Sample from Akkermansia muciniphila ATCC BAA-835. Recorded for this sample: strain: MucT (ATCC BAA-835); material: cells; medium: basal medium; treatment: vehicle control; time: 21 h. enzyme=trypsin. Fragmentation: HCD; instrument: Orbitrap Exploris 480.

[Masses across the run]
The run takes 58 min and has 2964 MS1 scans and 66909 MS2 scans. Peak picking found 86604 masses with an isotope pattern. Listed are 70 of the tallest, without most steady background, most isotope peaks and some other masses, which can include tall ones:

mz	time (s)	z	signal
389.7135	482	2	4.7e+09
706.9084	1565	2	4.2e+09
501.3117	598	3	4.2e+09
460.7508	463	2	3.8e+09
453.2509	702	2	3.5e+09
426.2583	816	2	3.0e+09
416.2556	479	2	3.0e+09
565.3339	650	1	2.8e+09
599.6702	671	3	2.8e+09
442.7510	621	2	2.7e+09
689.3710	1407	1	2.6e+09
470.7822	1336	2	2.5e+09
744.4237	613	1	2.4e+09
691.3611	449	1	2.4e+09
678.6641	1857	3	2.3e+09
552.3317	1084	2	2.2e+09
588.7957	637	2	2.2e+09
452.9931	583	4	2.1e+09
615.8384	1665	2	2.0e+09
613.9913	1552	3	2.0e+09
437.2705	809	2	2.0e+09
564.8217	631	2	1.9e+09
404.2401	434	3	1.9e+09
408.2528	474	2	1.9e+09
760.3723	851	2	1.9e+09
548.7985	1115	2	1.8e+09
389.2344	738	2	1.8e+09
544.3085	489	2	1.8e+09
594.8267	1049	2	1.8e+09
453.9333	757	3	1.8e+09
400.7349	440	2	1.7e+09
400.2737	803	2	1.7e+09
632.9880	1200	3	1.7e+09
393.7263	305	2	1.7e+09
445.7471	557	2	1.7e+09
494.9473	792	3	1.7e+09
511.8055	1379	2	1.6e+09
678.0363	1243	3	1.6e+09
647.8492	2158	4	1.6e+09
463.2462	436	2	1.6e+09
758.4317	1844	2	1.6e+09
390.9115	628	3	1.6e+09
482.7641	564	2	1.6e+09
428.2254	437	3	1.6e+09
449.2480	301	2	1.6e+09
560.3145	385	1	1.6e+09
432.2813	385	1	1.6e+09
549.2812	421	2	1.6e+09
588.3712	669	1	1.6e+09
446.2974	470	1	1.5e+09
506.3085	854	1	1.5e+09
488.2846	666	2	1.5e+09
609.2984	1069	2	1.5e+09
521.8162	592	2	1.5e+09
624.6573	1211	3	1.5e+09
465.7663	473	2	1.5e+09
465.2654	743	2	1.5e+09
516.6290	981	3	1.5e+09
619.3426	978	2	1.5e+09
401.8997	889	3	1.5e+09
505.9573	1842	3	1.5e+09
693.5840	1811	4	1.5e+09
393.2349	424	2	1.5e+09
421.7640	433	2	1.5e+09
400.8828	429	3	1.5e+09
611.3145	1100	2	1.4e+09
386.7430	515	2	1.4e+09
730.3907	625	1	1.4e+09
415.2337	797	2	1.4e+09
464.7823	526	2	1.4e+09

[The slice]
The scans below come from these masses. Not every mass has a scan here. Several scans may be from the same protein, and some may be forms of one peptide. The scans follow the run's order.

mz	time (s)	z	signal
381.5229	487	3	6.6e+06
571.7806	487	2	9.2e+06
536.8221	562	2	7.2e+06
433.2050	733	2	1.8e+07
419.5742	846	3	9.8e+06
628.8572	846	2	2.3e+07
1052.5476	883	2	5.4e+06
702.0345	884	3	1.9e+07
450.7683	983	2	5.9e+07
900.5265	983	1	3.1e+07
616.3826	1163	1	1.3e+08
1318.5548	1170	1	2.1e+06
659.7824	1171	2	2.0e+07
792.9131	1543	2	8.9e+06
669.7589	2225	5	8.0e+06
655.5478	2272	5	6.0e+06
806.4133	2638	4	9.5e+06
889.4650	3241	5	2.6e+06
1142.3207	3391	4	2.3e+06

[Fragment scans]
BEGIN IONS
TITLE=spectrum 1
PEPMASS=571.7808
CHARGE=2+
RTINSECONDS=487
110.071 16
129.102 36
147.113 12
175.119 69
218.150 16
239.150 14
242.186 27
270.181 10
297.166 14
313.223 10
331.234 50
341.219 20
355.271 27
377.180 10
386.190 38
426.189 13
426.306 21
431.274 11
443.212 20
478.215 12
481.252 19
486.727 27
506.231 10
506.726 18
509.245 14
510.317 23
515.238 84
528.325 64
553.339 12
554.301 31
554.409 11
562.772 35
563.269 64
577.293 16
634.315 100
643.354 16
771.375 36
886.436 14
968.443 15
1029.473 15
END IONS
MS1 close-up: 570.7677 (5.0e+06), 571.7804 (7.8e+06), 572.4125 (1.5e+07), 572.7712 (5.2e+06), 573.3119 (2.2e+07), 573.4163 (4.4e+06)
Potential peptides:
#1 IGSNHGSLSDR	very strong, 99%
Protein: 4-hydroxy-3-methylbut-2-en-1-yl diphosphate synthase (flavodoxin) (ispG, B2UKT9)
Marked peaks:
y1 +R	175.119
y3 +SD	377.180
y5 +SL	577.293
y6 +G	634.315
y7 +H	771.375
y7(2+)	386.190
y8(2+) +N	443.212
y9(2+) +S	486.727
y10 +G	1029.473
y10(2+)	515.238
b5	509.245
b10	968.443
y9-NH3(2+)	478.215
y10-H2O(2+)	506.231
y10-NH3(2+)	506.726
a5	481.252
parent-H2O(2+)	562.772
parent-NH3(2+)	563.269
immonium H	110.071

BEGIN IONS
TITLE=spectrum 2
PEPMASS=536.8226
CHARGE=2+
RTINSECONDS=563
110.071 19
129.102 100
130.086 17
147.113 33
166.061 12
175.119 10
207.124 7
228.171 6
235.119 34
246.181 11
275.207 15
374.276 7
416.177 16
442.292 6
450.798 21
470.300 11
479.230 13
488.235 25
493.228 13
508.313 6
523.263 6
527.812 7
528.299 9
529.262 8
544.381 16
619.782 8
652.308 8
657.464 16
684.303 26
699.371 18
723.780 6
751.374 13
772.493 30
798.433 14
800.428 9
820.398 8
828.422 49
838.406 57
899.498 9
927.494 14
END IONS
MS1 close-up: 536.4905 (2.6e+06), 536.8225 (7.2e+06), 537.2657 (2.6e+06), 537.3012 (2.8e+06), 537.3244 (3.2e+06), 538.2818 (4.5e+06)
Potential peptides:
#1 GDKDLGIVKK	very strong, 99%
Protein: Tryptophan synthase beta chain (trpB, B2ULG9)
Marked peaks:
y1 +K	147.113
y2 +K	275.207
y3 +V	374.276
y5 +GI	544.381
y6 +L	657.464
y7 +D	772.493
y8(2+) +K	450.798
y9(2+) +D	508.313
b4	416.177
b5 +L	529.262
b7 +GI	699.371
b8 +V	798.433
y1-H2O	129.102
y1-NH3	130.086
parent-H2O(2+)	527.812

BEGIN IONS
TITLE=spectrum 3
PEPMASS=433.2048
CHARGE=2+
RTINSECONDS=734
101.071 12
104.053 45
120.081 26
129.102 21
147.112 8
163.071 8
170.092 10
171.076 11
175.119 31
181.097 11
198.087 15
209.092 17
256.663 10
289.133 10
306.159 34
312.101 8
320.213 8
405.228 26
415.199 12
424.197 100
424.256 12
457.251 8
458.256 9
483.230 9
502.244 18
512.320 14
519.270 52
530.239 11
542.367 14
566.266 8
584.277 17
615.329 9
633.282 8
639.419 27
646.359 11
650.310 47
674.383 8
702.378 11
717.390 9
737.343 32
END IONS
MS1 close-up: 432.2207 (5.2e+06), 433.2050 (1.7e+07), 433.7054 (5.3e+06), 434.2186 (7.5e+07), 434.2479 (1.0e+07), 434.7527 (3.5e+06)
Potential peptides:
#1 QSMNVMR	very strong, 99%
Protein: Tryptophan synthase beta chain (trpB, B2ULG9)
Marked peaks:
y1 +R	175.119
y2 +M	306.159
y3 +V	405.228
y4 +N	519.270
y5 +M	650.310
y6 +S	737.343
y2-NH3	289.133
y4-NH3	502.244
y5-NH3	633.282
b2-H2O	198.087
a1	101.071
parent-H2O(2+)	424.197
immonium M	104.053

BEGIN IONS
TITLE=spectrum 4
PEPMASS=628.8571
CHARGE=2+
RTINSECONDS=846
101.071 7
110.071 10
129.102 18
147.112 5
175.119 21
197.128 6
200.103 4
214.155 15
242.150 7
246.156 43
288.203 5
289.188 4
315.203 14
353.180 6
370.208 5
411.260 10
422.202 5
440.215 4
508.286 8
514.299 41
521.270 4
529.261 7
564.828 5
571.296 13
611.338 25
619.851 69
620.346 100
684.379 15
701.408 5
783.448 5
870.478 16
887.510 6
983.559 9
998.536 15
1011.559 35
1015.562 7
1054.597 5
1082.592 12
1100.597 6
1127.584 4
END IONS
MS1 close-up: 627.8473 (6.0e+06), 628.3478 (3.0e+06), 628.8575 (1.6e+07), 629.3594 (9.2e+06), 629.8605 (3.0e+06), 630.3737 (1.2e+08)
Potential peptides:
#1 QLQSVIGREAR	very strong, 99%
Protein: Tryptophan synthase beta chain (trpB, B2ULG9)
Marked peaks:
y1 +R	175.119
y2 +A	246.156
y6	701.408
y8 +SV	887.510
y9 +Q	1015.562
y9(2+)	508.286
y10(2+) +L	564.828
b2 +QL	242.150
b3 +Q	370.208
b9	1011.559
b10 +A	1082.592
y5-NH3	571.296
y6-NH3	684.379
y7-NH3	783.448
y8-NH3	870.478
y9-NH3	998.536
b3-NH3	353.180
b4-NH3	440.215
a1	101.071
a2	214.155
a9	983.559
a10	1054.597
parent-H2O(2+)	619.851
parent-NH3(2+)	620.346

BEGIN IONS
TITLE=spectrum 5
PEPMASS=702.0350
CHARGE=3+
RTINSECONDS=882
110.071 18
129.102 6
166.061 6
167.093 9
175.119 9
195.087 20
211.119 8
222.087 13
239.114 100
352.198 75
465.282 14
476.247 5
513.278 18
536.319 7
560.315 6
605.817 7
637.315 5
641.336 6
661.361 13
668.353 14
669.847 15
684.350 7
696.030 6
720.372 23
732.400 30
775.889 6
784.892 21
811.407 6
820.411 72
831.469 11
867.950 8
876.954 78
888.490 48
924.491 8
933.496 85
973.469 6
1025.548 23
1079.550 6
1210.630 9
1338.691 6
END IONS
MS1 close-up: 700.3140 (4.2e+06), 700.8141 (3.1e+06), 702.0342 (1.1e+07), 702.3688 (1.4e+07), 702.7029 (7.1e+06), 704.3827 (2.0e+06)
Potential peptides:
#1 THLIAETGAGQHGVATATAAAR	very strong, 99%
Protein: Tryptophan synthase beta chain (trpB, B2ULG9)
Marked peaks:
y1 +R	175.119
y6	560.315
y7 +T	661.361
y8 +A	732.400
y9 +V	831.469
y10 +G	888.490
y11 +H	1025.548
y11(2+)	513.278
y13 +GQ	1210.630
y13(2+)	605.817
y14(2+) +A	641.336
y15 +G	1338.691
y15(2+)	669.847
y16(2+) +T	720.372
y17(2+) +E	784.892
y18(2+) +A	820.411
y19(2+) +I	876.954
y20(2+) +L	933.496
y21(3+) +H	668.353
b2 +TH	239.114
b3 +L	352.198
b4 +I	465.282
b5 +A	536.319
b10(2+)	476.247
b11 +Q	1079.550
b13(2+) +HG	637.315
y17-H2O(2+)	775.889
y18-H2O(2+)	811.407
y19-H2O(2+)	867.950
y20-H2O(2+)	924.491
a2	211.119
parent-H2O(3+)	696.030
internal HG-CO	167.093
internal HG	195.087
immonium H	110.071

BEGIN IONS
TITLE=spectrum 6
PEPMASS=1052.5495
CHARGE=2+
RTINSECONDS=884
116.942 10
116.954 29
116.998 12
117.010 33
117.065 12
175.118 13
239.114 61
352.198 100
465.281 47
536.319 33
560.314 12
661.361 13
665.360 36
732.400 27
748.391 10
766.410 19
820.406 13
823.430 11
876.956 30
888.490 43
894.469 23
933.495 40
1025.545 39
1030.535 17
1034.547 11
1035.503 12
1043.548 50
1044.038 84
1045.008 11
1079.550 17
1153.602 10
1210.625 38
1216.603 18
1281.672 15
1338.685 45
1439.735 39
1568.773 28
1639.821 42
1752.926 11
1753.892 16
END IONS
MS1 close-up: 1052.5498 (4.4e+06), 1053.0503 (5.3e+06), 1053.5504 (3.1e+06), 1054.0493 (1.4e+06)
Same neutral mass as scan 5, at another charge and at about the same time. Recurring here: scan 5's y8, y10, y11, y13, y15, y18(2+), y19(2+) and y20(2+).
Potential peptides:
#1 THLIAETGAGQHGVATATAAAR	very strong, 99%
Protein: Tryptophan synthase beta chain (trpB, B2ULG9)
Marked peaks:
y1 +R	175.118
y6	560.314
y7 +T	661.361
y8 +A	732.400
y10 +GV	888.490
y11 +H	1025.545
y12 +Q	1153.602
y13 +G	1210.625
y14 +A	1281.672
y15 +G	1338.685
y16 +T	1439.735
y17 +E	1568.773
y18 +A	1639.821
y18(2+)	820.406
y19(2+) +I	876.956
y20(2+) +L	933.495
b2 +TH	239.114
b3 +L	352.198
b4 +I	465.281
b5 +A	536.319
b6 +E	665.360
b7 +T	766.410
b8 +G	823.430
b9 +A	894.469
b11 +GQ	1079.550
b12 +H	1216.603
b7-H2O	748.391
parent-H2O(2+)	1043.548
parent-NH3(2+)	1044.038

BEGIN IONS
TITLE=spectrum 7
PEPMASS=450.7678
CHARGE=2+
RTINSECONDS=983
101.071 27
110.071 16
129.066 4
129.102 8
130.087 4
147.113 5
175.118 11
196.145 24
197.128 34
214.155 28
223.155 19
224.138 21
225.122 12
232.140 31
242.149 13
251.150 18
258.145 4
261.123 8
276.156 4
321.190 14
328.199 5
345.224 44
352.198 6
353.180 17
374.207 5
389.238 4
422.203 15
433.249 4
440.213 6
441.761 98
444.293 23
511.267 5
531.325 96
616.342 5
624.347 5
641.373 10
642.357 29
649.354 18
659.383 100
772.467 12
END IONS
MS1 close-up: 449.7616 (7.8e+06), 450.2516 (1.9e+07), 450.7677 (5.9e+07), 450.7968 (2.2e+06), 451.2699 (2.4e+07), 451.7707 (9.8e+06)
Against scan 4, the neutral mass is about 356.18 Da lighter. Recurring here: that scan's b2 and y1. Moved by the same mass: scan 4's y6 to 345.224 (y3 here), y8 to 531.325 (y5 here), y9 to 659.383 (y6 here).
Potential peptides:
#1 QLQSVIGR	very strong, 99%
Protein: Tryptophan synthase beta chain (trpB, B2ULG9)
Marked peaks:
y1 +R	175.118
y2 +G	232.140
y3 +I	345.224
y4 +V	444.293
y5 +S	531.325
y6 +Q	659.383
y7 +L	772.467
b2 +QL	242.149
y3-NH3	328.199
y6-H2O	641.373
y6-NH3	642.357
y6-H2O(2+)	321.190
b2-H2O	224.138
b2-NH3	225.122
b3-H2O	352.198
b3-NH3	353.180
b4-NH3	440.213
a1	101.071
a2	214.155
parent-H2O(2+)	441.761
Looks chimeric with: HLPYIEK, 2+, precursor 450.25. Ions: y1 147.113, b2 251.150, y2 276.156, y3 389.238, b4 511.267, b5 624.347, y5 649.354

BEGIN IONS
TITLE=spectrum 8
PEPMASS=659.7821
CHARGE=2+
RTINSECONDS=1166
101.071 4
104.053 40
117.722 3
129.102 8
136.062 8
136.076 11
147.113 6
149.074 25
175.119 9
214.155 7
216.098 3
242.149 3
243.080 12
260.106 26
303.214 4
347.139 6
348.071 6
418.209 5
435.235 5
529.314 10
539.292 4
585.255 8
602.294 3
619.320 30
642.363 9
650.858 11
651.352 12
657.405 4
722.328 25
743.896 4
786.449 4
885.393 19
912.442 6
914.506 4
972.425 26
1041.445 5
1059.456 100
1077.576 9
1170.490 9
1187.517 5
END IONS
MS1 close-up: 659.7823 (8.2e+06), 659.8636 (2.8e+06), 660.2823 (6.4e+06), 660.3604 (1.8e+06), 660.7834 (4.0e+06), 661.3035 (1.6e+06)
Potential peptides:
#1 MQSSYCPSPYR	very strong, 99%
Protein: 4-hydroxy-3-methylbut-2-en-1-yl diphosphate synthase (flavodoxin) (ispG, B2UKT9)
Marked peaks:
y1 +R	175.119
y3 +PY	435.235
y5 +PS	619.320
y6 +C	722.328
y7 +Y	885.393
y8 +S	972.425
y9 +S	1059.456
y10 +Q	1187.517
b2 +MQ	260.106
b3 +S	347.139
y3-NH3	418.209
y5-NH3	602.294
y9-H2O	1041.445
y10-NH3	1170.490
y10-H2O(2+)	585.255
b2-NH3	243.080
internal QS	216.098
immonium Q	101.071
immonium M	104.053
immonium Y	136.076
Looks chimeric with: QLYQEKPWVK, 2+, precursor 659.86. Ions: y1 147.113, b2 242.149, y4 529.314, y5 657.405, y6 786.449, y7 914.506, y8 1077.576

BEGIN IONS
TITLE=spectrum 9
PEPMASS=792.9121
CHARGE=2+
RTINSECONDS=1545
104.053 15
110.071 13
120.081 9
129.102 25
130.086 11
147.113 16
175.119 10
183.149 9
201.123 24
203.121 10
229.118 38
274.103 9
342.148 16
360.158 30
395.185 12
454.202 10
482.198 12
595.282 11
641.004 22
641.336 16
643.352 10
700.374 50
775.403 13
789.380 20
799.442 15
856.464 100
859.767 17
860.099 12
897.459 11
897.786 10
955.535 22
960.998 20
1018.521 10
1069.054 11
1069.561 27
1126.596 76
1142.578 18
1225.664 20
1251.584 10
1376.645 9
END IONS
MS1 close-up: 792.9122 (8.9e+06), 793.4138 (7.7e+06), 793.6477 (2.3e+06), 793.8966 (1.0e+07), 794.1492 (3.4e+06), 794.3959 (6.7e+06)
Potential peptides:
#1 EVMVGNVGVGGSNPIR	very strong, 99%
Protein: 4-hydroxy-3-methylbut-2-en-1-yl diphosphate synthase (flavodoxin) (ispG, B2UKT9)
Marked peaks:
y1 +R	175.119
y6	643.352
y7 +G	700.374
y8 +V	799.442
y9 +G	856.464
y10 +V	955.535
y12 +GN	1126.596
y13 +V	1225.664
b2 +EV	229.118
b3 +M	360.158
b3-H2O	342.148
a2	201.123
immonium M	104.053

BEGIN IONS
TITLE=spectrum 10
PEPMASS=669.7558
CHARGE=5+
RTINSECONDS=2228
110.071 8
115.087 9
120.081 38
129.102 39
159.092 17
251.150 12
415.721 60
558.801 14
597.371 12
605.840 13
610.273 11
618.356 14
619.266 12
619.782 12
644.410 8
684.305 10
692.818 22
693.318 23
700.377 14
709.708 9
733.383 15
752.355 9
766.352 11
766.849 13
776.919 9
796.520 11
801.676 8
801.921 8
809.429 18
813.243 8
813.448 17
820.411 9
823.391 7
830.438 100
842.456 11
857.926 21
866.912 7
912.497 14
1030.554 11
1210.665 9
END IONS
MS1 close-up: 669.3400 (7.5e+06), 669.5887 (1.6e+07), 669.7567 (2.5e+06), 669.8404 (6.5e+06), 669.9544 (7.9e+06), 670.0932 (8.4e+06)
Potential peptides: unknown

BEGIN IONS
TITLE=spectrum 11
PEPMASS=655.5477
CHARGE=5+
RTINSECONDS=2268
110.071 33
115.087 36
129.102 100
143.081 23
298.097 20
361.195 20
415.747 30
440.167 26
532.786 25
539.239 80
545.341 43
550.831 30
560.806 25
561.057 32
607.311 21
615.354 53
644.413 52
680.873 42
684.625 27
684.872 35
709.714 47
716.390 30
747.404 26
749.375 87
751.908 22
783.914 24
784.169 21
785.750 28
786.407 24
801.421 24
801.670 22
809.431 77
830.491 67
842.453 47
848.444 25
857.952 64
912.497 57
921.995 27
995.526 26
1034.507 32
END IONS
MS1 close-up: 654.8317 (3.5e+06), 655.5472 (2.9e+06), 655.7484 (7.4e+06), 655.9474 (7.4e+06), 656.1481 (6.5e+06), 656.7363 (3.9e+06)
Potential peptides:
#1 AAGCHVPLVADIHFKPDAAMEAAKWVEKIR	very strong, 99%
Protein: 4-hydroxy-3-methylbut-2-en-1-yl diphosphate synthase (flavodoxin) (ispG, B2UKT9)
Marked peaks:
y4	545.341
y5 +V	644.413
y6 +W	830.491
y6(2+)	415.747
y9(2+) +AAK	550.831
y10(2+) +E	615.354
y11(2+) +M	680.873
y12(2+) +A	716.390
y13(2+) +A	751.908
y14(2+) +D	809.431
y15(2+) +P	857.952
y16(2+) +K	921.995
y17(2+) +F	995.526
y18(3+) +H	709.714
y19(3+) +I	747.404
y20(3+) +D	785.750
y22(3+) +VA	842.453
y24(3+) +PL	912.497
b2 +AA	143.081
b5 +GCH	440.167
b6 +V	539.239
b8 +PL	749.375
b9 +V	848.444
b11 +AD	1034.507
a2	115.087
internal GCH	298.097
immonium H	110.071

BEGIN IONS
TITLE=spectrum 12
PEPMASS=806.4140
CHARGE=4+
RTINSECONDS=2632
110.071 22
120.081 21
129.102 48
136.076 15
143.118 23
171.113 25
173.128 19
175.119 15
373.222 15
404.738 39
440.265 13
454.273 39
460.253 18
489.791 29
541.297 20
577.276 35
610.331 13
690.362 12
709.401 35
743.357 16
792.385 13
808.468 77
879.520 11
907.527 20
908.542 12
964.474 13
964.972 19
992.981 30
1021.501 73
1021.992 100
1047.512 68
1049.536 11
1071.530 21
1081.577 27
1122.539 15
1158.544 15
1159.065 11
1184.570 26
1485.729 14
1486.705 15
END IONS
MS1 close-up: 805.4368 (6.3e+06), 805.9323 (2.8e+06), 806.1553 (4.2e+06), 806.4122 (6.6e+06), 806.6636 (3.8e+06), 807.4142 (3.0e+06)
Potential peptides:
#1 AGRLPDVVVACVGGGSNAIGMLHPFVEDEGVR as its M+1 isotope	strong, 90%
Protein: Tryptophan synthase beta chain (trpB, B2ULG9)
Marked peaks:
y1 +R	175.119
y4 +EGV	460.253
y9	1047.512
y10 +H	1184.570
y13 +GML	1485.729
y13(2+)	743.357
y18(2+)	964.474
y19(2+) +G	992.981
y20(2+) +G	1021.501
y22(2+) +CV	1122.539
b6	610.331
b7 +V	709.401
b8 +V	808.468
b8(2+)	404.738
b9(2+) +V	454.273
b10(2+) +A	489.791
b11 +C	1081.577
b11(2+)	541.297
internal VA-CO	143.118
internal VA	171.113
immonium H	110.071
immonium F	120.081
y18(2+) 13C	964.972

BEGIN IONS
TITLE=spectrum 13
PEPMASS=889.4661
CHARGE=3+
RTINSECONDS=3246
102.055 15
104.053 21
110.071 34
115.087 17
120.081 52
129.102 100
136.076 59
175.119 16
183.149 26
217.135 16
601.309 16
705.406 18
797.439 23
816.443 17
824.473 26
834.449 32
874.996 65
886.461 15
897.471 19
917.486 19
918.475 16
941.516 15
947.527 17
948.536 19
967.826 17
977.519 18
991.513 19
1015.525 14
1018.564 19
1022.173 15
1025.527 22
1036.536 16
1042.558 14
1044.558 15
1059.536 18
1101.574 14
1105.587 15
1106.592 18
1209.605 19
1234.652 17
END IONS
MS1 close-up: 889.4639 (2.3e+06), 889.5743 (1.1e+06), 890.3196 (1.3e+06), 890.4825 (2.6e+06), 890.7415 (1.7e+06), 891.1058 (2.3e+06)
Potential peptides:
#1 ILNRFGDTPEGMVESAIEFAQIAR as its M+2 isotope	strong, 90%
Protein: 4-hydroxy-3-methylbut-2-en-1-yl diphosphate synthase (flavodoxin) (ispG, B2UKT9)
Marked peaks:
y1 +R	175.119
y6	705.406
y7 +E	834.449
y8 +I	947.527
y9 +A	1018.564
y10 +S	1105.587
y11 +E	1234.652
b7	816.443
b8 +T	917.486
immonium E	102.055
immonium M	104.053
immonium F	120.081
y8 13C	948.536
y10 13C	1106.592

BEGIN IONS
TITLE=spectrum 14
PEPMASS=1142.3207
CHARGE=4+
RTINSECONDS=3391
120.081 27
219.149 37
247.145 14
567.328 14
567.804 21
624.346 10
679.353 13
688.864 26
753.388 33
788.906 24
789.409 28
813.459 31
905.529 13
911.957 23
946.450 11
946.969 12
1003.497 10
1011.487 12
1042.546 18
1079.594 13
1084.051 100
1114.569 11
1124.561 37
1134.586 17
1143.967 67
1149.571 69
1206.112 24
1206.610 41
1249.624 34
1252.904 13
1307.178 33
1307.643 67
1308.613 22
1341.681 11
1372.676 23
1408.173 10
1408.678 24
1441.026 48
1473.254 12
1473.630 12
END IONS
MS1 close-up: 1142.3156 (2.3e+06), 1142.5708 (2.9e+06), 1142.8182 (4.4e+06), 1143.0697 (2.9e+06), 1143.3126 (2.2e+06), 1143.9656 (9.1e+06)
Potential peptides:
#1 FVPEALRPPLMELEEAMDSIMPSSEYRDALQDLLVNYAGR	strong, 90%
Protein: Tryptophan synthase beta chain (trpB, B2ULG9)
Marked peaks:
y6	679.353
y8 +LL	905.529
y19(2+)	1084.051
y20(2+) +M	1149.571
y21(2+) +I	1206.112
y22(2+) +S	1249.624
y24(2+) +MD	1372.676
y25(2+) +A	1408.173
y35(3+)	1341.681
b2 +FV	247.145
b7	813.459
b16(2+)	911.957
a2	219.149
internal PEALR	567.328
immonium F	120.081
y21(2+) 13C	1206.610
y25(2+) 13C	1408.678

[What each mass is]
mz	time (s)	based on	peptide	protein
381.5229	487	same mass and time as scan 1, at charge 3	IGSNHGSLSDR	ispG
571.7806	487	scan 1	IGSNHGSLSDR	ispG
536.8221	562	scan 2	GDKDLGIVKK	trpB
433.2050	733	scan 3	QSMNVMR	trpB
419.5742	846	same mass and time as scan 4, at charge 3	QLQSVIGREAR	trpB
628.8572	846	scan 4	QLQSVIGREAR	trpB
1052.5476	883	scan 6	THLIAETGAGQHGVATATAAAR	trpB
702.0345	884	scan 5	THLIAETGAGQHGVATATAAAR	trpB
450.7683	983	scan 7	QLQSVIGR	trpB
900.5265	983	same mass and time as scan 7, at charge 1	QLQSVIGR	trpB
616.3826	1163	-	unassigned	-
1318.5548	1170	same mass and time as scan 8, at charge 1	MQSSYCPSPYR	ispG
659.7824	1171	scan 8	MQSSYCPSPYR	ispG
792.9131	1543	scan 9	EVMVGNVGVGGSNPIR	ispG
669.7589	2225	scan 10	unassigned	-
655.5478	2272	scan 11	AAGCHVPLVADIHFKPDAAMEAAKWVEKIR	ispG
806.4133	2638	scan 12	AGRLPDVVVACVGGGSNAIGMLHPFVEDEGVR as its M+1 isotope	trpB
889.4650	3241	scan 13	ILNRFGDTPEGMVESAIEFAQIAR as its M+2 isotope	ispG
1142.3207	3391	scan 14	FVPEALRPPLMELEEAMDSIMPSSEYRDALQDLLVNYAGR	trpB

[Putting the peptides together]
- Scans 1, 8, 9, 11 and 13: 5 peptides of 4-hydroxy-3-methylbut-2-en-1-yl diphosphate synthase (flavodoxin) (ispG, B2UKT9). These scans cover residues 1-11, 19-34, 86-115 and 164-198 of its 585 residues.
- Scans 2, 3, 4, 5, 6, 7, 12 and 14: 7 peptides of Tryptophan synthase beta chain (trpB, B2ULG9). These scans cover residues 14-53, 102-123, 140-146, 201-211, 218-249 and 377-386 of its 390 residues.